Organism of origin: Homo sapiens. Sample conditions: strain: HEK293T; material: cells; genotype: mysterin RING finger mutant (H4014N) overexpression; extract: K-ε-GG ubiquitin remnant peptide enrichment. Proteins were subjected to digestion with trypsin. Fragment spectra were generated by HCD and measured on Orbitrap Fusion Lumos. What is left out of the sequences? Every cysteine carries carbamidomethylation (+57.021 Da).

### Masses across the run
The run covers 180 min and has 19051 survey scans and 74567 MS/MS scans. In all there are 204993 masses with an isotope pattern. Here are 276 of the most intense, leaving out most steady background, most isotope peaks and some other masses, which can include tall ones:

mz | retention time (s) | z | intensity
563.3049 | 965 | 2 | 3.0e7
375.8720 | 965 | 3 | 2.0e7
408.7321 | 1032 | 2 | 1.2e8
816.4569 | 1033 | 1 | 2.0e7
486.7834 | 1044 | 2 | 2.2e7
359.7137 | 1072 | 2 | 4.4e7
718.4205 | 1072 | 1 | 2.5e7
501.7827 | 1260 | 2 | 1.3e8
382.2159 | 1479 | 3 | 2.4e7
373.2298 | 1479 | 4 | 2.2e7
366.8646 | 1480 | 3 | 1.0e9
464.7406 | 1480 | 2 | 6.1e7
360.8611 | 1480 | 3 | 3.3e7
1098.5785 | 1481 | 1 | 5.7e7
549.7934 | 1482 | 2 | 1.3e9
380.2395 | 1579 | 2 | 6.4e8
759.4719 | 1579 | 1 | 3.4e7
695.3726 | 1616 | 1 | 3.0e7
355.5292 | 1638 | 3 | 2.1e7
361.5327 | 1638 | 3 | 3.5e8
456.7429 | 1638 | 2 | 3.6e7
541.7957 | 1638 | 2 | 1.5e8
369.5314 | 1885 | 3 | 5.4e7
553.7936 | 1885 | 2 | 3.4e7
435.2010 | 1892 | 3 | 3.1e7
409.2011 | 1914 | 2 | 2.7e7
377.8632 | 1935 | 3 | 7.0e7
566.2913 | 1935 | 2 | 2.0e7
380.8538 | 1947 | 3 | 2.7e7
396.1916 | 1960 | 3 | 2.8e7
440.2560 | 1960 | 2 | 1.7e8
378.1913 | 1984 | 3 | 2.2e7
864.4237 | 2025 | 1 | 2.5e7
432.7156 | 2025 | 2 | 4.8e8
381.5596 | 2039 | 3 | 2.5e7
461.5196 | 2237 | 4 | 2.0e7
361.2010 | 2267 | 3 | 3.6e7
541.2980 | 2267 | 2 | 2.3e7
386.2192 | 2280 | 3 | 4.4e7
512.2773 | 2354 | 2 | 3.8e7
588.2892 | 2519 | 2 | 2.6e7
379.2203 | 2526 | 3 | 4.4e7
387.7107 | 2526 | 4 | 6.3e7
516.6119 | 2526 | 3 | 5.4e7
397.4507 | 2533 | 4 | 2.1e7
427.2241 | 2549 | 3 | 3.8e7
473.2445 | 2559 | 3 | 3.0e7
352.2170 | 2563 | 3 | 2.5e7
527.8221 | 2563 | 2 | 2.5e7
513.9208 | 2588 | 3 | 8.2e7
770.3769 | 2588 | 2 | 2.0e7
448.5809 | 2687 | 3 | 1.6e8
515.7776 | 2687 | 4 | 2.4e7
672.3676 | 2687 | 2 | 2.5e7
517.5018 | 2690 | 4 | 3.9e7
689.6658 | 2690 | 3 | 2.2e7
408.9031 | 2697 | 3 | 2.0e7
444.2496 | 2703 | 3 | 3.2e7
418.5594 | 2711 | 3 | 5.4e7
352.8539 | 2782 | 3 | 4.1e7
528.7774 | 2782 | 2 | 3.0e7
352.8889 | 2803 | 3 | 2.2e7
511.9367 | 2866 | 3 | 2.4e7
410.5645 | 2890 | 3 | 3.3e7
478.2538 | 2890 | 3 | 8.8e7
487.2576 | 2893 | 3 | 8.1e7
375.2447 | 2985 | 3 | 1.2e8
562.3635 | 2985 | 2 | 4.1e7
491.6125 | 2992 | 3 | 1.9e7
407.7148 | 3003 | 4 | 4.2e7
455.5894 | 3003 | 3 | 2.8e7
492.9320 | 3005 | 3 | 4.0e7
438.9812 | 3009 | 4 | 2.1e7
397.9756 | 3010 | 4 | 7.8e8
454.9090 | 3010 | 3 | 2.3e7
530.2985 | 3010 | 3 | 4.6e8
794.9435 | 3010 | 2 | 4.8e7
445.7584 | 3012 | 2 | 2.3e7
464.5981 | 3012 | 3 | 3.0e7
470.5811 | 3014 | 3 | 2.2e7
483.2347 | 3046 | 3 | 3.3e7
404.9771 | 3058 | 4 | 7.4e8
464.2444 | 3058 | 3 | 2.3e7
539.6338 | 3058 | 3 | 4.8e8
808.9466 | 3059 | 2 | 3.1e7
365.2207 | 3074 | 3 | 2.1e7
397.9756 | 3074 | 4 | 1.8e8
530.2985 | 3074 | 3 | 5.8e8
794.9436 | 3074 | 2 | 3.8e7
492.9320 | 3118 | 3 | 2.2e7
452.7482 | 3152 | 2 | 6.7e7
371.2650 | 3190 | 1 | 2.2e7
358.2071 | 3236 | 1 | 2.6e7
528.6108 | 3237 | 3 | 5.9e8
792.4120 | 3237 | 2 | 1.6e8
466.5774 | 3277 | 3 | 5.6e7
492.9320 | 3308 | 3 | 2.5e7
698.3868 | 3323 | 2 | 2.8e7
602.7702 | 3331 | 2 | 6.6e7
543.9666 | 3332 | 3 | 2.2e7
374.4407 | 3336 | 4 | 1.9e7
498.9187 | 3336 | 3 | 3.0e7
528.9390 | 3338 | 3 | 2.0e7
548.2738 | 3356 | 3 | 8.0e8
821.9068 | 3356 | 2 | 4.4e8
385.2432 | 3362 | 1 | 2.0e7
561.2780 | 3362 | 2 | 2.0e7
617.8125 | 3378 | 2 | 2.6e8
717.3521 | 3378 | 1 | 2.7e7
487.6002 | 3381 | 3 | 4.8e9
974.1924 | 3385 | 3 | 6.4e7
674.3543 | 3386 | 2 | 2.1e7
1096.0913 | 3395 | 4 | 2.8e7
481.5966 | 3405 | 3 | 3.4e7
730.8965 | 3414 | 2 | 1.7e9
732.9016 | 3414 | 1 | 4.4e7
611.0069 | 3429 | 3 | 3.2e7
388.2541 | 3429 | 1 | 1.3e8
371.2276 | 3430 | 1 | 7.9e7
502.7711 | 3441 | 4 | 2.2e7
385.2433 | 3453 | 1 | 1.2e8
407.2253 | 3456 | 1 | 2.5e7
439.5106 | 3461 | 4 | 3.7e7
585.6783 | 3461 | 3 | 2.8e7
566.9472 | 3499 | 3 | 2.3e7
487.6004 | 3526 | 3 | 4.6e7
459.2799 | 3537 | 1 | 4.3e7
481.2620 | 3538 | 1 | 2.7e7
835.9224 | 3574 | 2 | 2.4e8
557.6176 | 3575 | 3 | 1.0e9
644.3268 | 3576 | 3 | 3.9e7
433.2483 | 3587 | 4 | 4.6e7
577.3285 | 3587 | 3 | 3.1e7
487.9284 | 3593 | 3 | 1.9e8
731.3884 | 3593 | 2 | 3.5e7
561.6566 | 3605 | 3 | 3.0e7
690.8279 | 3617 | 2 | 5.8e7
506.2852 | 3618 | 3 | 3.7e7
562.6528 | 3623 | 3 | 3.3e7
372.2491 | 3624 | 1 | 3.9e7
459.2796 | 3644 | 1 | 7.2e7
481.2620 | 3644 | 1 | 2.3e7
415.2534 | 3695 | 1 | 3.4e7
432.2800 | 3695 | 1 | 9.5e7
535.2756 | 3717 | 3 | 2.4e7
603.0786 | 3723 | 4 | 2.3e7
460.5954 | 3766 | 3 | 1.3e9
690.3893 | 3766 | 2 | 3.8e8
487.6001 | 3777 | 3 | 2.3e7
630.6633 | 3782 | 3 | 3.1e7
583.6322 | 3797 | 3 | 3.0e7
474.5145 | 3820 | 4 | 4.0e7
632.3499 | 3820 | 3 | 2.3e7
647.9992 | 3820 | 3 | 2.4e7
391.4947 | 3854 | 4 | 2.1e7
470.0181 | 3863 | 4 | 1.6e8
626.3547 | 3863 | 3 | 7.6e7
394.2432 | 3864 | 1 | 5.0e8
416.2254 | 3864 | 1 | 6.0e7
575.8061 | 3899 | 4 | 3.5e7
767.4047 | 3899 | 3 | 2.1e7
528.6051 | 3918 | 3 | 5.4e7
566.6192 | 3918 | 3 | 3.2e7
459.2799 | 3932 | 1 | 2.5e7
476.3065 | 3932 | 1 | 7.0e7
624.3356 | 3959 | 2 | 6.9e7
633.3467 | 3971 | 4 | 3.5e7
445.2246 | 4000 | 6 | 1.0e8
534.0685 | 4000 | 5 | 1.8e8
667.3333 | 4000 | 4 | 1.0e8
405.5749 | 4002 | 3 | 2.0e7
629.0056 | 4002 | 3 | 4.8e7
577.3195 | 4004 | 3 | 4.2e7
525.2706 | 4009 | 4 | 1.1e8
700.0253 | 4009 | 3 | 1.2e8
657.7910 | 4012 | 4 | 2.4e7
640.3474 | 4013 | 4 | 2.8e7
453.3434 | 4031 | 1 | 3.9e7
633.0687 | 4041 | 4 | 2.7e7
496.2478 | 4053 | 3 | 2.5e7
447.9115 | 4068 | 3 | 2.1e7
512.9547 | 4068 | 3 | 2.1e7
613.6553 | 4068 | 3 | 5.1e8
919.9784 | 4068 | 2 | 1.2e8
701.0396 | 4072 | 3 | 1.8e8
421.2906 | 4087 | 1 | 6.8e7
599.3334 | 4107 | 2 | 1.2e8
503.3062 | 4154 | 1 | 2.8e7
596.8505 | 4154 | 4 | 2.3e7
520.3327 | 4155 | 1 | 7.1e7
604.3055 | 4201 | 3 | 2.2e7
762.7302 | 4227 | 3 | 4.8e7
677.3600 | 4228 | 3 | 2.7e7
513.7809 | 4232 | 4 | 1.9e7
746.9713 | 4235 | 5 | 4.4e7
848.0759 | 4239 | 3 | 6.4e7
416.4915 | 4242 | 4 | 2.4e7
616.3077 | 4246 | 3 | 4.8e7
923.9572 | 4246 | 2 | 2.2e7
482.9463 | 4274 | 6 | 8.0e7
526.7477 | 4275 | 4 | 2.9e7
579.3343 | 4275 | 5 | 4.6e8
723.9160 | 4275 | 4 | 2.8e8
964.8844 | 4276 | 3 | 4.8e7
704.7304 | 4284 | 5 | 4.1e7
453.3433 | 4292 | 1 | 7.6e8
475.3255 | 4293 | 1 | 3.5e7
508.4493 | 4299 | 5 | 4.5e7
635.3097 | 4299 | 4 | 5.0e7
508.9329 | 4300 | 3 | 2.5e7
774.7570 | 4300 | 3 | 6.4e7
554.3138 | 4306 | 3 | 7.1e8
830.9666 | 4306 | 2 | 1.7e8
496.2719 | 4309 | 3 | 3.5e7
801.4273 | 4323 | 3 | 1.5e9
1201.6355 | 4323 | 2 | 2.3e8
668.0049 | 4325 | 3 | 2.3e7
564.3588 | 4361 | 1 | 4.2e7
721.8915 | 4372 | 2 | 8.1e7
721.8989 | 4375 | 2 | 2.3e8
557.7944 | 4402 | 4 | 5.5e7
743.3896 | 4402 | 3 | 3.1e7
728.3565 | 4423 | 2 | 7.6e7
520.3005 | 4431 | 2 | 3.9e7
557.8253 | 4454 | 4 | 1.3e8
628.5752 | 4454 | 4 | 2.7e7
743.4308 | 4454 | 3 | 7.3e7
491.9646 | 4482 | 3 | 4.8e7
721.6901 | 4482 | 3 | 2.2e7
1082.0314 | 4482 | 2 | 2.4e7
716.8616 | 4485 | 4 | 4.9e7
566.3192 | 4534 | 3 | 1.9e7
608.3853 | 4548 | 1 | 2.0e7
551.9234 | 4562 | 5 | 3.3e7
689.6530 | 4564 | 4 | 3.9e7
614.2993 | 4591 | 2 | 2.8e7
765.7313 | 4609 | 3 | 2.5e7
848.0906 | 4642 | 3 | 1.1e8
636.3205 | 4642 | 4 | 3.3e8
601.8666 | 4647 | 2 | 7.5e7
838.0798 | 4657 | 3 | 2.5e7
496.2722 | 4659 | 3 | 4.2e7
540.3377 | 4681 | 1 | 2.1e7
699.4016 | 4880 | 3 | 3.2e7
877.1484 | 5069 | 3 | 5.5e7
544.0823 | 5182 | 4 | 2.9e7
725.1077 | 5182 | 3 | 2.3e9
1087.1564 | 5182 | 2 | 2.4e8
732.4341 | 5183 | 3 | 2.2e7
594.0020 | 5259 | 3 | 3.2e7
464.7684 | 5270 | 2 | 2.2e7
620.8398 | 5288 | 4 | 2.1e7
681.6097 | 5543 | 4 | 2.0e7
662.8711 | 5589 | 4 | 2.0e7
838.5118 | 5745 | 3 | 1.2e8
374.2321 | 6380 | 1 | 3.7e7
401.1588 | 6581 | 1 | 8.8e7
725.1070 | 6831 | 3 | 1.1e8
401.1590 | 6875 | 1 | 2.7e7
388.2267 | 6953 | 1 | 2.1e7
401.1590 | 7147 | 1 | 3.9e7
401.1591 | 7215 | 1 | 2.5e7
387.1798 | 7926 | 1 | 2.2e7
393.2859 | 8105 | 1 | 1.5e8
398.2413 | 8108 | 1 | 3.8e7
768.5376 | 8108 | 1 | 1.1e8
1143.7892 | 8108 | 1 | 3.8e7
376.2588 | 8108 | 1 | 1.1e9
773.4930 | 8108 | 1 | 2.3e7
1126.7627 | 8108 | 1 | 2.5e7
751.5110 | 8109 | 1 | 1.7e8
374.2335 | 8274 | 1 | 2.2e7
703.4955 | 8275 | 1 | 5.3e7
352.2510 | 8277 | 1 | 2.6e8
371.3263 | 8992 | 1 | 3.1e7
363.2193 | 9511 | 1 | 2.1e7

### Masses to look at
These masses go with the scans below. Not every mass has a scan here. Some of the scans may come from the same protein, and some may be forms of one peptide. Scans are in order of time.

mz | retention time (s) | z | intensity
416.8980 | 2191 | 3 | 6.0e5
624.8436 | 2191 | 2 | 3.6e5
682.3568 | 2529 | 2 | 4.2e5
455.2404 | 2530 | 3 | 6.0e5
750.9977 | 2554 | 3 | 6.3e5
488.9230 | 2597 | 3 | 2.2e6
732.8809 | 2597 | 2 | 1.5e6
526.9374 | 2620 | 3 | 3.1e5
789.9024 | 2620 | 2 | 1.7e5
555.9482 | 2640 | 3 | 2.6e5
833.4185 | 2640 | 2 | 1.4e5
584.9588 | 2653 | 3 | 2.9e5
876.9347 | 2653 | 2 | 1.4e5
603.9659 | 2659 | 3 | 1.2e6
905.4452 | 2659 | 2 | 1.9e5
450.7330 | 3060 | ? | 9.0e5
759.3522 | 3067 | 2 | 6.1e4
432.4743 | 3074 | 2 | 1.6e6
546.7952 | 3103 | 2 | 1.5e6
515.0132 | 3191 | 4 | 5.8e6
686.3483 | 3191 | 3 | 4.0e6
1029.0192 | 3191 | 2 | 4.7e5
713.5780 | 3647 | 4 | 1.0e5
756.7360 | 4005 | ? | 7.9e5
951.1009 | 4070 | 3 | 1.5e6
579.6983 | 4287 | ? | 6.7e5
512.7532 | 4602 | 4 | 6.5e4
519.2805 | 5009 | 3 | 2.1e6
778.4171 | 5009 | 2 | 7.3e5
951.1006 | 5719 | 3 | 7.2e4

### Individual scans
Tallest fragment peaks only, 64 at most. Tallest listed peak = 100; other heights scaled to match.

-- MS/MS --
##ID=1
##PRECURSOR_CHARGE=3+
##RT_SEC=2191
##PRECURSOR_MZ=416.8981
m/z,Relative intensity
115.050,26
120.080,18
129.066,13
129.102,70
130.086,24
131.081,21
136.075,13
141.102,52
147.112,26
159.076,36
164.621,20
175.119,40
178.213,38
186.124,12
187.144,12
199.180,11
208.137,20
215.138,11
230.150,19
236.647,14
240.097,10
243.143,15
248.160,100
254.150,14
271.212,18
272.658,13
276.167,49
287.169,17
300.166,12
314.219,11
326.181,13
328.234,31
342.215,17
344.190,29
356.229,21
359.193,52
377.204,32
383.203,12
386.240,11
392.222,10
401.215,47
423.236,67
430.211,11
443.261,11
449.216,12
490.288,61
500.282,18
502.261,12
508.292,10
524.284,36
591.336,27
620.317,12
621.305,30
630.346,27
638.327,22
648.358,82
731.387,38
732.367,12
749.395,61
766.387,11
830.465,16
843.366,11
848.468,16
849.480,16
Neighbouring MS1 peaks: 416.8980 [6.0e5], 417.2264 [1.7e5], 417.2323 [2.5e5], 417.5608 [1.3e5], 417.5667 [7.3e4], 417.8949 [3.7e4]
Annotation:
m/z 147.11: y1+
m/z 248.16: y2+
m/z 377.20: y3+
m/z 490.29: y4+
m/z 591.34: y5+
m/z 648.36: y6+
m/z 749.40: y7+
m/z 848.47: y8+
m/z 159.08: b2+
m/z 401.22: b3+
m/z 500.28: b4+
m/z 129.10: y1-H2O+
m/z 130.09: y1-NH3+
m/z 230.15: y2-H2O+
m/z 359.19: y3-H2O+
m/z 287.17: y5-H2O++
m/z 630.35: y6-H2O+
m/z 731.39: y7-H2O+
m/z 732.37: y7-NH3+
m/z 830.47: y8-H2O+
m/z 383.20: b3-H2O+
m/z 131.08: a2+
m/z 187.14: internal TL-CO
m/z 215.14: internal TL
m/z 300.17: internal GK(+114.04)
m/z 314.22: internal K(+114.04)V-CO
m/z 342.22: internal K(+114.04)V
m/z 443.26: internal K(+114.04)VT
First choice: TGK(+114.04)VTGTLETK 0.99

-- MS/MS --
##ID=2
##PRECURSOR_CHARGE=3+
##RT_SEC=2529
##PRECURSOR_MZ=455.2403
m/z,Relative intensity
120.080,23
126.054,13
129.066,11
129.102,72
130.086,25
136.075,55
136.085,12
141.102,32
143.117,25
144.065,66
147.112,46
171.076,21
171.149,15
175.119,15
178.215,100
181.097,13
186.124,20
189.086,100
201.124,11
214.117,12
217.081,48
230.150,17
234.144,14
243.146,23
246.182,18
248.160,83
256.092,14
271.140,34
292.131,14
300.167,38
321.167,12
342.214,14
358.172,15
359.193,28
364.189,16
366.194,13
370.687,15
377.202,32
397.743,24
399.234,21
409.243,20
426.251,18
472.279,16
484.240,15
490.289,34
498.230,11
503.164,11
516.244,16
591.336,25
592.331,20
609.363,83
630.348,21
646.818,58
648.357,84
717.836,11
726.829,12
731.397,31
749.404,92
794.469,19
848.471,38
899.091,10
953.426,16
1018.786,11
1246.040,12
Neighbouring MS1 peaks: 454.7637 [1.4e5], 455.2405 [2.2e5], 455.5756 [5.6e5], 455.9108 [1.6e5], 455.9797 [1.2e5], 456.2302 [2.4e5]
Compared with scan 1, this peptide measures about 115.03 Da heavier. Recurring here: scan 1's y1+, y2+, y3+, y4+, y5+, y6+, y7+ and y8+. Moved by the same mass: scan 1's b3+ to 516.24 (b4+ here).
Annotation:
m/z 147.11: y1+
m/z 248.16: y2+
m/z 377.20: y3+
m/z 490.29: y4+
m/z 591.34: y5+
m/z 648.36: y6+
m/z 749.40: y7+
m/z 848.47: y8+
m/z 217.08: b2+
m/z 516.24: b4+
m/z 129.10: y1-H2O+
m/z 130.09: y1-NH3+
m/z 230.15: y2-H2O+
m/z 359.19: y3-H2O+
m/z 472.28: y4-H2O+
m/z 630.35: y6-H2O+
m/z 731.40: y7-H2O+
m/z 366.19: y7-H2O++
m/z 256.09: b3-H2O+
m/z 498.23: b4-H2O+
m/z 189.09: a2+
m/z 201.12: internal VT
m/z 300.17: internal GK(+114.04)
m/z 342.21: internal K(+114.04)V
m/z 399.23: internal GK(+114.04)V
First choice: DTGK(+114.04)VTGTLETK 0.99

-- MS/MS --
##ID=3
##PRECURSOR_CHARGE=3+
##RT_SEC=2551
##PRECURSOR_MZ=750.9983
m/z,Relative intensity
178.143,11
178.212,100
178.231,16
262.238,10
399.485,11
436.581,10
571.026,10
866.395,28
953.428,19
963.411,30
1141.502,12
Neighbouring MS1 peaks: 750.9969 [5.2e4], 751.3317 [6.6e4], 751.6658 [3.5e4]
Annotation:
m/z 866.40: y9+
m/z 953.43: y10+
m/z 1141.50: y12+
m/z 963.41: b8+
First choice: TK(+114.04)SCSGVEFSTSGSSNTDTGK 0.60; or something unlisted 0.40

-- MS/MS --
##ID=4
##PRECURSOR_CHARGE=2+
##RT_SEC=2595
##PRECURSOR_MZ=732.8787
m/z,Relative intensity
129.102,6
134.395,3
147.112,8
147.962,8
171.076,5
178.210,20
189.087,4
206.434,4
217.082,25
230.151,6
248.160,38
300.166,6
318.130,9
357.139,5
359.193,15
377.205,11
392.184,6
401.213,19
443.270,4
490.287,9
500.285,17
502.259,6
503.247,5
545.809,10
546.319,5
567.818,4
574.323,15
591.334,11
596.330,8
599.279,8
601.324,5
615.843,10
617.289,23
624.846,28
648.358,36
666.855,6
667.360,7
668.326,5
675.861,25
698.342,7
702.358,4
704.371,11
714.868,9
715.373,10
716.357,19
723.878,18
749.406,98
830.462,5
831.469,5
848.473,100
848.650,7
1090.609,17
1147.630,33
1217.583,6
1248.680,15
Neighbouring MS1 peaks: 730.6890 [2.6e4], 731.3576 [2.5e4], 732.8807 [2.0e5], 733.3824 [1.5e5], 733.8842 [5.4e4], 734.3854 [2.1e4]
Compared with scan 2, the neutral mass is about 101.04 Da heavier. Recurring here: scan 2's y1+, y2+, y3+, y4+, y5+, y6+, y7+ and y8+. Shifted by that mass: that scan's b2+ to 318.13 (b3+ here), b4+ to 617.29 (b5+ here).
Annotation:
m/z 147.11: y1+
m/z 248.16: y2+
m/z 377.21: y3+
m/z 490.29: y4+
m/z 591.33: y5+
m/z 648.36: y6+
m/z 749.41: y7+
m/z 848.47: y8+
m/z 1090.61: y9+
m/z 545.81: y9++
m/z 1147.63: y10+
m/z 574.32: y10++
m/z 1248.68: y11+
m/z 624.85: y11++
m/z 217.08: b2+
m/z 318.13: b3+
m/z 617.29: b5+
m/z 716.36: b6+
m/z 129.10: y1-H2O+
m/z 230.15: y2-H2O+
m/z 359.19: y3-H2O+
m/z 830.46: y8-H2O+
m/z 615.84: y11-H2O++
m/z 357.14: b4-H2O+
m/z 599.28: b5-H2O+
m/z 698.34: b6-H2O+
m/z 189.09: a2+
m/z 723.88: prec-H2O++
m/z 300.17: internal GK(+114.04)
m/z 401.21: internal TGK(+114.04)
m/z 500.29: internal TGK(+114.04)V
First choice: TDTGK(+114.04)VTGTLETK 0.99

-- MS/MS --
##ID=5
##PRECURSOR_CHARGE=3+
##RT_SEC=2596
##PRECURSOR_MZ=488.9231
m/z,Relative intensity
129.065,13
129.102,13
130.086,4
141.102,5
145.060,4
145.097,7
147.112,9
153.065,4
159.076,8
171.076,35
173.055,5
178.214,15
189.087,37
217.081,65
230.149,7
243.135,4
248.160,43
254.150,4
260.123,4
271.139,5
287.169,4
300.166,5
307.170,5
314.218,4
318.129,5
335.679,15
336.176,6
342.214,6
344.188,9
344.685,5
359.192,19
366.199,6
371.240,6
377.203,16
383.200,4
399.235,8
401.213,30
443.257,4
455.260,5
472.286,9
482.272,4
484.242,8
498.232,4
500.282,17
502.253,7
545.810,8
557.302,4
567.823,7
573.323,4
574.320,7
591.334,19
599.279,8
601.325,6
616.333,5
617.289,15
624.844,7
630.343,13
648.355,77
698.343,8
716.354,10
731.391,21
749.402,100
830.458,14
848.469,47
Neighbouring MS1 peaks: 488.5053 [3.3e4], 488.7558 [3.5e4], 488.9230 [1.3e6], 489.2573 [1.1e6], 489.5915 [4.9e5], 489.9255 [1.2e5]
Same neutral mass as scan 4, in a different charge state and at about the same time. Recurring here: that scan's y3+, y5+, y6+, y7+, y8+, y9++, y10++ and y11++.
Annotation:
m/z 147.11: y1+
m/z 248.16: y2+
m/z 377.20: y3+
m/z 591.33: y5+
m/z 648.36: y6+
m/z 749.40: y7+
m/z 848.47: y8+
m/z 545.81: y9++
m/z 574.32: y10++
m/z 624.84: y11++
m/z 217.08: b2+
m/z 318.13: b3+
m/z 617.29: b5+
m/z 716.35: b6+
m/z 129.10: y1-H2O+
m/z 130.09: y1-NH3+
m/z 230.15: y2-H2O+
m/z 359.19: y3-H2O+
m/z 573.32: y5-H2O+
m/z 287.17: y5-H2O++
m/z 630.34: y6-H2O+
m/z 731.39: y7-H2O+
m/z 366.20: y7-H2O++
m/z 830.46: y8-H2O+
m/z 616.33: y11-NH3++
m/z 599.28: b5-H2O+
m/z 698.34: b6-H2O+
m/z 189.09: a2+
m/z 159.08: internal TG
m/z 243.14: internal LE
m/z 260.12: internal TGT
m/z 300.17: internal GK(+114.04)
m/z 314.22: internal K(+114.04)V-CO
m/z 342.21: internal K(+114.04)V
m/z 383.20: internal TGK(+114.04)-H2O
m/z 399.24: internal GK(+114.04)V
m/z 401.21: internal TGK(+114.04)
m/z 443.26: internal K(+114.04)VT
m/z 500.28: internal TGK(+114.04)V
First choice: TDTGK(+114.04)VTGTLETK 0.99

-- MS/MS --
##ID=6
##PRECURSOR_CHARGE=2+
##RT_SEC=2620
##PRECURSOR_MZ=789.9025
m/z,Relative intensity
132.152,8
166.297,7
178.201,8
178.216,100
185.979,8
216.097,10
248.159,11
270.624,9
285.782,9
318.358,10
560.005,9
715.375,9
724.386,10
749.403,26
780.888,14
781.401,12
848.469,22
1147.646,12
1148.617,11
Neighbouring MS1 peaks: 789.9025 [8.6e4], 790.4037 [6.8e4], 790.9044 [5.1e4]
Compared with scan 5, this peptide measures about 114.04 Da heavier. Shared peaks include that scan's y2+, y7+ and y8+.
Annotation:
m/z 248.16: y2+
m/z 749.40: y7+
m/z 848.47: y8+
m/z 216.10: b2+
m/z 780.89: prec-H2O++
First choice: NTDTGK(+114.04)VTGTLETK 0.90

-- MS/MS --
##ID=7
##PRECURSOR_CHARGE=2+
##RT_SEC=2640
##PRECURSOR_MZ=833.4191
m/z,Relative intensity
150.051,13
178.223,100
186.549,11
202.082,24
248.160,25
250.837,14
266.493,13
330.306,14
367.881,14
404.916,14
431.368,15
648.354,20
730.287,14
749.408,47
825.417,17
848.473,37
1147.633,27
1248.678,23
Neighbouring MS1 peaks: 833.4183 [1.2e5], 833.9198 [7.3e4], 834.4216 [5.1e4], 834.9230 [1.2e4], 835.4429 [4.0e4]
Relative to scan 6, the neutral mass is about 87.03 Da heavier. Shared peaks include that scan's y2+, y7+ and y8+.
Annotation:
m/z 248.16: y2+
m/z 648.35: y6+
m/z 749.41: y7+
m/z 848.47: y8+
m/z 1147.63: y10+
m/z 1248.68: y11+
m/z 202.08: b2+
First choice: SNTDTGK(+114.04)VTGTLETK 0.99

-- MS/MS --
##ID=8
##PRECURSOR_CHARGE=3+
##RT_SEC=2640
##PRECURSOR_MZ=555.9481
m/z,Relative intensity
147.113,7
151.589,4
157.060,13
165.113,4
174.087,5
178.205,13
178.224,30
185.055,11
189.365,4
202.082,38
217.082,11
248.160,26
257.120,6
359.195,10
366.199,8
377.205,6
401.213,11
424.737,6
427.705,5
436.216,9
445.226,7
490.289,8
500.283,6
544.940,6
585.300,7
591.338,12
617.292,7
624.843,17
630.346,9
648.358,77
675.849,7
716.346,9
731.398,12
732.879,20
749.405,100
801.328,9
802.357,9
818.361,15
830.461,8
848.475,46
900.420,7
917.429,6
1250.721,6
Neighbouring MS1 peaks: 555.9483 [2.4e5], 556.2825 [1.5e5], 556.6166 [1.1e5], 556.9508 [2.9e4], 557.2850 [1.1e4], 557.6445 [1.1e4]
The same neutral mass as scan 7, in a different charge state and at about the same time. Shared peaks include scan 7's b2+, y2+, y6+, y7+ and y8+.
Annotation:
m/z 147.11: y1+
m/z 248.16: y2+
m/z 377.21: y3+
m/z 490.29: y4+
m/z 591.34: y5+
m/z 648.36: y6+
m/z 749.41: y7+
m/z 848.48: y8+
m/z 424.74: y8++
m/z 624.84: y11++
m/z 732.88: y13++
m/z 202.08: b2+
m/z 818.36: b7+
m/z 917.43: b8+
m/z 359.20: y3-H2O+
m/z 630.35: y6-H2O+
m/z 731.40: y7-H2O+
m/z 366.20: y7-H2O++
m/z 830.46: y8-H2O+
m/z 185.06: b2-NH3+
m/z 801.33: b7-NH3+
m/z 900.42: b8-NH3+
m/z 174.09: a2+
m/z 217.08: internal TD
m/z 401.21: internal TGK(+114.04)
m/z 445.23: internal TLET
m/z 500.28: internal TGK(+114.04)V
First choice: SNTDTGK(+114.04)VTGTLETK 0.99

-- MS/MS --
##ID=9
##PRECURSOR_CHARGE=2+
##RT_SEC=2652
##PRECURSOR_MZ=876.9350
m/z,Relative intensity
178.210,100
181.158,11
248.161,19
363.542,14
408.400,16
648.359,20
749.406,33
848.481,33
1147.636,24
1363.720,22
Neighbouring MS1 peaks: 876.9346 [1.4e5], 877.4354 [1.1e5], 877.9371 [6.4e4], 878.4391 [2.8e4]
Against scan 7, this peptide measures about 87.03 Da heavier. Shared peaks include scan 7's y2+, y6+, y7+, y8+ and y10+.
Annotation:
m/z 248.16: y2+
m/z 648.36: y6+
m/z 749.41: y7+
m/z 848.48: y8+
m/z 1147.64: y10+
m/z 1363.72: y12+
First choice: SSNTDTGK(+114.04)VTGTLETK 0.90

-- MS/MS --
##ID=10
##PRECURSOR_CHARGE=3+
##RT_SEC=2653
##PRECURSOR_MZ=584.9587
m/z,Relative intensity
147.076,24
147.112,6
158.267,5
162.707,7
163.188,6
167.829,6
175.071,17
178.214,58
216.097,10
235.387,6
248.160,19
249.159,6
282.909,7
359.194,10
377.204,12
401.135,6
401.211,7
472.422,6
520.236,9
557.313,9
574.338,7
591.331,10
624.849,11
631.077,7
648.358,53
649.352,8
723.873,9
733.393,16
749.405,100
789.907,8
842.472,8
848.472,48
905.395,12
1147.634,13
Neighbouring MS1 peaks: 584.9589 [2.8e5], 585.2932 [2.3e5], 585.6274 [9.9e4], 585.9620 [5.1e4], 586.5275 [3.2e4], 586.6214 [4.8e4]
Same neutral mass as scan 9, at another charge and at about the same time. The peaks in common include that scan's y2+, y6+, y7+, y8+ and y10+.
Annotation:
m/z 147.11: y1+
m/z 248.16: y2+
m/z 377.20: y3+
m/z 591.33: y5+
m/z 648.36: y6+
m/z 749.41: y7+
m/z 848.47: y8+
m/z 1147.63: y10+
m/z 624.85: y11++
m/z 789.91: y14++
m/z 175.07: b2+
m/z 905.40: b8+
m/z 359.19: y3-H2O+
m/z 723.87: y13-H2O++
m/z 147.08: a2+
m/z 216.10: internal NT
First choice: SSNTDTGK(+114.04)VTGTLETK 0.99

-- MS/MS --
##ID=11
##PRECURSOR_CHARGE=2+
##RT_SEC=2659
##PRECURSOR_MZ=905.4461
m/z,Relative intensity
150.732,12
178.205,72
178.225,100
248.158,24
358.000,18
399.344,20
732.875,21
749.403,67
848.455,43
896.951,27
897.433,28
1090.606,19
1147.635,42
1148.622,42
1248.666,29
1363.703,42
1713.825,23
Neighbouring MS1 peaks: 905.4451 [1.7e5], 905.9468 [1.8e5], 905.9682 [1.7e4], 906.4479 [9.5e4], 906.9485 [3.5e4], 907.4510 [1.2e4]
Compared with scan 9, the neutral mass is about 57.02 Da heavier. Shared peaks include that scan's y2+, y7+, y10+ and y12+.
Annotation:
m/z 248.16: y2+
m/z 749.40: y7+
m/z 1090.61: y9+
m/z 1147.64: y10+
m/z 1248.67: y11+
m/z 1363.70: y12+
m/z 732.88: y13++
First choice: GSSNTDTGK(+114.04)VTGTLETK 0.90

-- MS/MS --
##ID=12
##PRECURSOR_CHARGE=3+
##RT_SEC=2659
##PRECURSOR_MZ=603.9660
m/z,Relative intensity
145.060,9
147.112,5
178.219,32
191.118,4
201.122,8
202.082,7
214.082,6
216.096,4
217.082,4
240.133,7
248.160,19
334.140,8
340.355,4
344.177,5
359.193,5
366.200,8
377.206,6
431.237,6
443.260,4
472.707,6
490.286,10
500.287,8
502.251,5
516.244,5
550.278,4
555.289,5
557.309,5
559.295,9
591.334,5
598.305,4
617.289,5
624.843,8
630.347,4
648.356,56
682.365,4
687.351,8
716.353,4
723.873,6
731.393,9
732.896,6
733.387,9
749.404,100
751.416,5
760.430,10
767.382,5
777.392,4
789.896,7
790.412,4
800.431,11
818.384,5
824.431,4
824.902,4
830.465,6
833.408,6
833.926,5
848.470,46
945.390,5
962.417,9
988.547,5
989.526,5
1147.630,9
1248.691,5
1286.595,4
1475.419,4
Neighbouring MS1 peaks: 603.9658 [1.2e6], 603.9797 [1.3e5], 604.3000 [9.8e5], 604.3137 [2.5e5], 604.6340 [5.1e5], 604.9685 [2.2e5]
The same neutral mass as scan 11, in a different charge state and at about the same time. Recurring here: that scan's y2+, y7+, y10+ and y11+.
Annotation:
m/z 147.11: y1+
m/z 248.16: y2+
m/z 377.21: y3+
m/z 490.29: y4+
m/z 591.33: y5+
m/z 648.36: y6+
m/z 749.40: y7+
m/z 848.47: y8+
m/z 1147.63: y10+
m/z 1248.69: y11+
m/z 624.84: y11++
m/z 789.90: y14++
m/z 145.06: b2+
m/z 962.42: b9+
m/z 359.19: y3-H2O+
m/z 630.35: y6-H2O+
m/z 731.39: y7-H2O+
m/z 366.20: y7-H2O++
m/z 830.47: y8-H2O+
m/z 723.87: y13-H2O++
m/z 824.90: y15-NH3++
m/z 214.08: b3-H2O+
m/z 945.39: b9-NH3+
m/z 472.71: b9-H2O++
m/z 201.12: internal VT
m/z 202.08: internal SN
m/z 216.10: internal NT
m/z 217.08: internal TD
m/z 443.26: internal K(+114.04)VT
m/z 516.24: internal DTGK(+114.04)
First choice: GSSNTDTGK(+114.04)VTGTLETK 0.99

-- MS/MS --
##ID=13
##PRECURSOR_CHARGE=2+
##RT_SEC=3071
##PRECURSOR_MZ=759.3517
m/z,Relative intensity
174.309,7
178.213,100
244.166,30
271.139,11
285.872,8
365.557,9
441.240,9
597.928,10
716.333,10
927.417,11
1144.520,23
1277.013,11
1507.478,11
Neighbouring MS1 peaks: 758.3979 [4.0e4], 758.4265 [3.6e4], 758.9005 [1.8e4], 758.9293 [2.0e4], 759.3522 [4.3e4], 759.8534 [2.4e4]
Annotation:
m/z 244.17: y2+
m/z 716.33: y6+
m/z 1144.52: y10+
First choice: MK(+114.04)GLEEPEMDPK 0.90

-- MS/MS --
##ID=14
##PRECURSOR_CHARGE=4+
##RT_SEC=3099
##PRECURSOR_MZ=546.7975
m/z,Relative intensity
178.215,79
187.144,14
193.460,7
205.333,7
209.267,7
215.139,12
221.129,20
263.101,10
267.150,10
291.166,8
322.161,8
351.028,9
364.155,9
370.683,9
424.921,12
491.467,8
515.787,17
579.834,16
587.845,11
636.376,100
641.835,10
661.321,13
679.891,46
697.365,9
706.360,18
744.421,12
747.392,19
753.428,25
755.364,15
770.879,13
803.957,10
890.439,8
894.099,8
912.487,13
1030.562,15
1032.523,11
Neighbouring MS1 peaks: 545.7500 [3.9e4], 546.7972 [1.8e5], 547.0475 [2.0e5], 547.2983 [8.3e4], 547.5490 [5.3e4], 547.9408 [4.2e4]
Annotation:
m/z 587.85: y10++
m/z 636.38: y11++
m/z 679.89: y12++
m/z 753.43: y13++
m/z 803.96: y14++
m/z 215.14: b2+
m/z 744.42: y13-H2O++
m/z 661.32: b6-H2O+
m/z 187.14: a2+
First choice: LTFDTTFSPNTGKKSGK(+114.04)IK 0.35; or LTFDTTFSPNTGKK(+114.04)SGKIK 0.30; or LTFDTTFSPNTGK(+114.04)KSGKIK 0.20; or something unlisted 0.15
The site of the modification is ambiguous.

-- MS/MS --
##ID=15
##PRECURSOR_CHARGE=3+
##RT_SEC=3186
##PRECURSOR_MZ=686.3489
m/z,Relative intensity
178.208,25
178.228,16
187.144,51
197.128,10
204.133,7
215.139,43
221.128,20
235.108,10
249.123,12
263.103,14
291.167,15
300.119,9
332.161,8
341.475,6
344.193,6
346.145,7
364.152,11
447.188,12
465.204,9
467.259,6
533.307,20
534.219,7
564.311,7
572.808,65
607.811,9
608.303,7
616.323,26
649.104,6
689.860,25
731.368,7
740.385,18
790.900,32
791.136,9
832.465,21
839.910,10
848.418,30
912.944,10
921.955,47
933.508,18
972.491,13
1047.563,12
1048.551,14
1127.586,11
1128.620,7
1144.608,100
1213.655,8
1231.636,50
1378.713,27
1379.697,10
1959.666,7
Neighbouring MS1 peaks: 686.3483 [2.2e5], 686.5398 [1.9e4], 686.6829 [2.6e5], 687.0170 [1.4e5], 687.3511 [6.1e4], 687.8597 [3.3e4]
Annotation: no ion series assigned
First choice: unidentified

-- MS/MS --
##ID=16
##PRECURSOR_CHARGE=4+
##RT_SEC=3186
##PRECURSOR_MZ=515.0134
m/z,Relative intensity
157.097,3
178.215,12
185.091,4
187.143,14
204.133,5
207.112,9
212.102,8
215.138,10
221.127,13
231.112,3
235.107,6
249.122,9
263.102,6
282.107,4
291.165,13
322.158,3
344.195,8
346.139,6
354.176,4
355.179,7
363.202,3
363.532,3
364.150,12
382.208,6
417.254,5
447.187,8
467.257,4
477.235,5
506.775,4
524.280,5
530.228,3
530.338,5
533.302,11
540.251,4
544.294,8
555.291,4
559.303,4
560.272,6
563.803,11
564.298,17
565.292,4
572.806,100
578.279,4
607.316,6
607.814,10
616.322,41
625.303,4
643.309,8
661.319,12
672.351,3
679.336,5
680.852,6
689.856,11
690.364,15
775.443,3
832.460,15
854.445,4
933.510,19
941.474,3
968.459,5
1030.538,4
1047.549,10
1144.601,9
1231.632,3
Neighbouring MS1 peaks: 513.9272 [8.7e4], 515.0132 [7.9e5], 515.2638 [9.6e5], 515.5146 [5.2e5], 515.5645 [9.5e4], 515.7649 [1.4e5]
Annotation:
m/z 204.13: y2+
m/z 291.17: y3+
m/z 533.30: y4+
m/z 775.44: y5+
m/z 832.46: y6+
m/z 933.51: y7+
m/z 467.26: y7++
m/z 1047.55: y8+
m/z 524.28: y8++
m/z 1144.60: y9+
m/z 572.81: y9++
m/z 382.21: y9+++
m/z 1231.63: y10+
m/z 616.32: y10++
m/z 689.86: y11++
m/z 215.14: b2+
m/z 477.24: b4+
m/z 578.28: b5+
m/z 679.34: b6+
m/z 563.80: y9-H2O++
m/z 564.30: y9-NH3++
m/z 607.32: y10-H2O++
m/z 607.81: y10-NH3++
m/z 680.85: y11-H2O++
m/z 344.20: b3-H2O+
m/z 560.27: b5-H2O+
m/z 661.32: b6-H2O+
m/z 187.14: a2+
m/z 157.10: internal SP-CO
m/z 185.09: internal SP
m/z 207.11: internal FS-CO
m/z 212.10: internal PN
m/z 221.13: internal TF-CO
m/z 231.11: internal TF-H2O
m/z 235.11: internal FS
m/z 249.12: internal TF
m/z 263.10: internal FD
m/z 346.14: internal TFD-H2O
m/z 364.15: internal TFD
m/z 854.45: internal PNTGK(+114.04)K(+114.04)
m/z 690.36: y11++ iso1
First choice: LTFDTTFSPNTGK(+114.04)K(+114.04)SGK 0.90

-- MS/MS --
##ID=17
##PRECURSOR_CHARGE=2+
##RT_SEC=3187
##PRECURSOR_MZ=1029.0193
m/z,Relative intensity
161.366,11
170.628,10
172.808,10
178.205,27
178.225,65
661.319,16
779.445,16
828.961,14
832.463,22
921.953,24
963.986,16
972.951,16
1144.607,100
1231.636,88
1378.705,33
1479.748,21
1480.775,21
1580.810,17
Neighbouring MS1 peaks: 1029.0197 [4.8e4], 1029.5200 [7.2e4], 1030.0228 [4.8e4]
Annotation:
m/z 832.46: y6+
m/z 1144.61: y9+
m/z 1231.64: y10+
m/z 1378.71: y11+
m/z 1479.75: y12+
m/z 1580.81: y13+
m/z 921.95: y15++
m/z 661.32: b6-H2O+
First choice: LTFDTTFSPNTGK(+114.04)K(+114.04)SGK 0.35; or something unlisted 0.65

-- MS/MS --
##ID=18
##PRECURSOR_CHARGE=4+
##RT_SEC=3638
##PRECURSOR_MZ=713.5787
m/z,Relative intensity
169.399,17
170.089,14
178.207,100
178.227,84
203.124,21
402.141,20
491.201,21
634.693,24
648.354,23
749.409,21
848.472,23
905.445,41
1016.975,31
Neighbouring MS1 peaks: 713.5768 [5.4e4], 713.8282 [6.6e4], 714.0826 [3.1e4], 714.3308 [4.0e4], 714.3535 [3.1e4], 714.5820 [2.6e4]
Relative to scan 12, the neutral mass is about 1041.41 Da heavier. Recurring here: scan 12's y6+, y7+ and y8+.
Annotation:
m/z 648.35: y6+
m/z 749.41: y7+
m/z 848.47: y8+
m/z 905.45: y17++
m/z 491.20: b5+
First choice: SCSGVEFSTSGSSNTDTGK(+114.04)VTGTLETK 0.60; or something unlisted 0.40

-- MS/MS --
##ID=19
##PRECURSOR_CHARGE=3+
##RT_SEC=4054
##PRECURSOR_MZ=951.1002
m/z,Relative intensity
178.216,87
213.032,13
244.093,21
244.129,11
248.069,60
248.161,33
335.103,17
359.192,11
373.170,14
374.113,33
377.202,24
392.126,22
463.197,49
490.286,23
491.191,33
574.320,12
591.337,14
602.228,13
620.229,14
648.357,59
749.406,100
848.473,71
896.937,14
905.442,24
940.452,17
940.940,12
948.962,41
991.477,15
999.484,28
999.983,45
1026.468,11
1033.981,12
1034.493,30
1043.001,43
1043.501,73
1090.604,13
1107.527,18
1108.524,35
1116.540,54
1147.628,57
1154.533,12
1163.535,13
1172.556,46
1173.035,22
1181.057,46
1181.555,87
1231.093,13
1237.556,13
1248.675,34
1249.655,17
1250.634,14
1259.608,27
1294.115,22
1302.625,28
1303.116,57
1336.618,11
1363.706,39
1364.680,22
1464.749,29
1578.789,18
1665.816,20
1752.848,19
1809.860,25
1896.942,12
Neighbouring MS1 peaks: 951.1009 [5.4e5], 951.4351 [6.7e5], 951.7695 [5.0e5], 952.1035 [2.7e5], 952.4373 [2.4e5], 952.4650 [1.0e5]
Relative to scan 11, the neutral mass is about 1041.40 Da heavier. Shared peaks include scan 11's y2+, y7+, y9+, y10+, y11+ and y12+.
Annotation:
m/z 248.16: y2+
m/z 377.20: y3+
m/z 490.29: y4+
m/z 591.34: y5+
m/z 648.36: y6+
m/z 749.41: y7+
m/z 848.47: y8+
m/z 1090.60: y9+
m/z 1147.63: y10+
m/z 574.32: y10++
m/z 1248.68: y11+
m/z 1363.71: y12+
m/z 1464.75: y13+
m/z 1578.79: y14+
m/z 1665.82: y15+
m/z 1752.85: y16+
m/z 1809.86: y17+
m/z 905.44: y17++
m/z 1896.94: y18+
m/z 948.96: y18++
m/z 999.48: y19++
m/z 1043.00: y20++
m/z 1116.54: y21++
m/z 1181.06: y22++
m/z 1302.63: y25++
m/z 248.07: b2+
m/z 335.10: b3+
m/z 392.13: b4+
m/z 491.19: b5+
m/z 620.23: b6+
m/z 359.19: y3-H2O+
m/z 896.94: y17-NH3++
m/z 940.45: y18-NH3++
m/z 1033.98: y20-H2O++
m/z 1034.49: y20-NH3++
m/z 1107.53: y21-H2O++
m/z 1172.56: y22-NH3++
m/z 1294.12: y25-NH3++
m/z 374.11: b4-H2O+
m/z 602.23: b6-H2O+
m/z 463.20: a5+
m/z 244.13: internal SGV
m/z 373.17: internal SGVE
m/z 999.98: y19++ iso1
m/z 1043.50: y20++ iso1
m/z 1181.56: y22++ iso1
m/z 1303.12: y25++ iso1
First choice: SCSGVEFSTSGSSNTDTGK(+114.04)VTGTLETK 0.99

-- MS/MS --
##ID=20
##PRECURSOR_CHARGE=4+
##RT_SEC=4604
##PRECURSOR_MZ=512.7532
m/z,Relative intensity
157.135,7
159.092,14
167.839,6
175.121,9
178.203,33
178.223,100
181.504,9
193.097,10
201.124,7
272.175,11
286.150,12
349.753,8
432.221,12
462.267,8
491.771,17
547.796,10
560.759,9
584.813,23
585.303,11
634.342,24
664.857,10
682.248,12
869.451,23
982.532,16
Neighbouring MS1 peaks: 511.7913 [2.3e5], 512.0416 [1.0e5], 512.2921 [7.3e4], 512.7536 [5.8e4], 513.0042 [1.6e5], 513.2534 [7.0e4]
Annotation: no ion series assigned
First choice: unidentified

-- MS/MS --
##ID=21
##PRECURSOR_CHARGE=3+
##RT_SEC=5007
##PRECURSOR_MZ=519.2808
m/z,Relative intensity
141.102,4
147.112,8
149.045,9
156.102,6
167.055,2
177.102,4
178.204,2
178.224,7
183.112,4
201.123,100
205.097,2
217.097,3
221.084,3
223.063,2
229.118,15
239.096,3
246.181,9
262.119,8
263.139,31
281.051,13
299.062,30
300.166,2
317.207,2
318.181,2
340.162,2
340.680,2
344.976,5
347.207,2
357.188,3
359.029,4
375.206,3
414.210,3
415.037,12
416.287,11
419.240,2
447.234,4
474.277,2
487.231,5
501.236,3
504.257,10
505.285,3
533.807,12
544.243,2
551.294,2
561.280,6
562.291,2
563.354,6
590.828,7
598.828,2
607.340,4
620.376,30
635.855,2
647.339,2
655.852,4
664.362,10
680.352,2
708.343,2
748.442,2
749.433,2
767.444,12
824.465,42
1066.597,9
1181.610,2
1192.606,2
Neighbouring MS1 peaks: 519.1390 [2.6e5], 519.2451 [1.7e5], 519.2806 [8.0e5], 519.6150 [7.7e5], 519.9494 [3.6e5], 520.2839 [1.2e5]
Annotation:
m/z 147.11: y1+
m/z 246.18: y2+
m/z 416.29: y4+
m/z 563.35: y5+
m/z 620.38: y6+
m/z 767.44: y7+
m/z 824.47: y8+
m/z 1066.60: y9+
m/z 533.81: y9++
m/z 590.83: y10++
m/z 664.36: y11++
m/z 229.12: b2+
m/z 655.85: y11-NH3++
m/z 201.12: a2+
m/z 177.10: internal GF-CO
m/z 205.10: internal GF
m/z 262.12: internal FN
m/z 300.17: internal K(+114.04)G
m/z 318.18: internal FGL
m/z 357.19: internal NK(+114.04)
m/z 414.21: internal NK(+114.04)G
m/z 447.23: internal K(+114.04)GF
m/z 504.26: internal FNK(+114.04)
m/z 561.28: internal FNK(+114.04)G
First choice: DIFNK(+114.04)GFGFGLVK 0.99

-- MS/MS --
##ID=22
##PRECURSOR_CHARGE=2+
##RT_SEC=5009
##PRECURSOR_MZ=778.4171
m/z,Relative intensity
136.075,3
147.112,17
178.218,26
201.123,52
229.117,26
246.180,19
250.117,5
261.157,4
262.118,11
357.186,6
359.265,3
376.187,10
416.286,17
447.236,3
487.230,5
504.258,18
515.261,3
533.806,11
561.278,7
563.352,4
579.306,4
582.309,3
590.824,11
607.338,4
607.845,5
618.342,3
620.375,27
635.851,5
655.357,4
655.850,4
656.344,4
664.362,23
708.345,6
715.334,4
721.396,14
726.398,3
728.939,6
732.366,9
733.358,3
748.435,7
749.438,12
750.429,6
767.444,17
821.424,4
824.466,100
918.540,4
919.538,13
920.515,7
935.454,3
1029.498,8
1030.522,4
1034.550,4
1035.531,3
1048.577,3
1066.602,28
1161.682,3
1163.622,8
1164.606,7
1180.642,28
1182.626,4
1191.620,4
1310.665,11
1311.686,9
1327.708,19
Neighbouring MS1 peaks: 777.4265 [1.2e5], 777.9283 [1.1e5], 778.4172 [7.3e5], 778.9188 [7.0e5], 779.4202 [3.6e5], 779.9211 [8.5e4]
Same neutral mass as scan 21, at another charge and at about the same time. Recurring here: that scan's y5+, y6+, y7+, y8+, y9+, y9++, y10++ and y11++.
Annotation:
m/z 147.11: y1+
m/z 246.18: y2+
m/z 359.27: y3+
m/z 416.29: y4+
m/z 563.35: y5+
m/z 620.38: y6+
m/z 767.44: y7+
m/z 824.47: y8+
m/z 1066.60: y9+
m/z 533.81: y9++
m/z 1180.64: y10+
m/z 590.82: y10++
m/z 1327.71: y11+
m/z 664.36: y11++
m/z 229.12: b2+
m/z 376.19: b3+
m/z 732.37: b5+
m/z 1310.67: b11+
m/z 750.43: y7-NH3+
m/z 1163.62: y10-NH3+
m/z 582.31: y10-NH3++
m/z 655.85: y11-NH3++
m/z 715.33: b5-NH3+
m/z 201.12: a2+
m/z 261.16: internal IF
m/z 262.12: internal FN
m/z 357.19: internal NK(+114.04)
m/z 447.24: internal K(+114.04)GF
m/z 504.26: internal FNK(+114.04)
m/z 561.28: internal FNK(+114.04)G
First choice: DIFNK(+114.04)GFGFGLVK 0.99

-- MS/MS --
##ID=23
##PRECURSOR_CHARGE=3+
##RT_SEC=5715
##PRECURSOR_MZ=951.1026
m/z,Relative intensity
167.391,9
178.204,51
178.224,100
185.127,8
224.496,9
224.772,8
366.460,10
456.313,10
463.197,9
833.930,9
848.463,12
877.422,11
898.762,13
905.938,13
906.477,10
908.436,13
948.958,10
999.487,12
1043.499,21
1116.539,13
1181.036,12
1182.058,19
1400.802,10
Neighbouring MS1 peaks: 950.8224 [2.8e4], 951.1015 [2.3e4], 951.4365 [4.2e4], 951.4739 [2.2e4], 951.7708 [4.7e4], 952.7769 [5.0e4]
Annotation:
m/z 848.46: y8+
m/z 948.96: y18++
m/z 999.49: y19++
m/z 1116.54: y21++
m/z 1181.04: y22++
First choice: SCSGVEFSTSGSSNTDTGK(+114.04)VTGTLETK 0.50; or SCSGVEFSTSGSSNTDTGKVTGTLETK(+114.04) 0.10; or something unlisted 0.40
The site of the modification is ambiguous.

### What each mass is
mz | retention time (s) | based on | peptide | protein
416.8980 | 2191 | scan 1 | TGK(+114.04)VTGTLETK | VDAC2
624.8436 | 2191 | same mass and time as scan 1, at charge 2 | TGK(+114.04)VTGTLETK | VDAC2
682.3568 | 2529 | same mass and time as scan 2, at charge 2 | DTGK(+114.04)VTGTLETK | VDAC2
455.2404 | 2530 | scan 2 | DTGK(+114.04)VTGTLETK | VDAC2
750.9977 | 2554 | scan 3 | TK(+114.04)SCSGVEFSTSGSSNTDTGK (uncertain) | VDAC2, if the peptide is right
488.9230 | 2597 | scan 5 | TDTGK(+114.04)VTGTLETK | VDAC2
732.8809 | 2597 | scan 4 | TDTGK(+114.04)VTGTLETK | VDAC2
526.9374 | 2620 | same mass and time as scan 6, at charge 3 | NTDTGK(+114.04)VTGTLETK | VDAC2
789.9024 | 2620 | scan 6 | NTDTGK(+114.04)VTGTLETK | VDAC2
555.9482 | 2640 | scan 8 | SNTDTGK(+114.04)VTGTLETK | VDAC2
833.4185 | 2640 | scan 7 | SNTDTGK(+114.04)VTGTLETK | VDAC2
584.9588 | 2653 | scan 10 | SSNTDTGK(+114.04)VTGTLETK | VDAC2
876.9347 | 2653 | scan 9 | SSNTDTGK(+114.04)VTGTLETK | VDAC2
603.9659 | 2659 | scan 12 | GSSNTDTGK(+114.04)VTGTLETK | VDAC2
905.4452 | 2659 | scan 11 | GSSNTDTGK(+114.04)VTGTLETK | VDAC2
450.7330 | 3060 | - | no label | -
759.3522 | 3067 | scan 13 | MK(+114.04)GLEEPEMDPK | HNRNPUL2
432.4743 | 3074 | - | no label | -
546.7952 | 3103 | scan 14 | LTFDTTFSPNTGKKSGK(+114.04)IK (site uncertain) | VDAC2
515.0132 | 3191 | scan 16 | LTFDTTFSPNTGK(+114.04)K(+114.04)SGK | VDAC2
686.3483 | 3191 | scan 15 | no label | -
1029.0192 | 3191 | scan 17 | LTFDTTFSPNTGK(+114.04)K(+114.04)SGK (only a guess) | VDAC2, if the peptide is right
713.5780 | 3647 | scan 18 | SCSGVEFSTSGSSNTDTGK(+114.04)VTGTLETK (uncertain) | VDAC2, if the peptide is right
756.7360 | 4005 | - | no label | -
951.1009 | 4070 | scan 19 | SCSGVEFSTSGSSNTDTGK(+114.04)VTGTLETK | VDAC2
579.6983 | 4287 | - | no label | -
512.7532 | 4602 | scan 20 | no label | -
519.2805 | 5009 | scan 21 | DIFNK(+114.04)GFGFGLVK | VDAC2
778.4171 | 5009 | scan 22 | DIFNK(+114.04)GFGFGLVK | VDAC2
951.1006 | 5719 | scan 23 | SCSGVEFSTSGSSNTDTGK(+114.04)VTGTLETK (only a guess) | VDAC2, if the peptide is right

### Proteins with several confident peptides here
- Scans 1, 2, 4, 5, 6, 7, 8, 9, 10, 11, 12, 14, 16, 19, 21 and 22: 11 peptides of Non-selective voltage-gated ion channel VDAC2 (VDAC2, P45880). These scans cover residues 27-39, 46-72 and 108-126 of its 294 residues. Scans 3, 17, 18 and 23 may belong here too.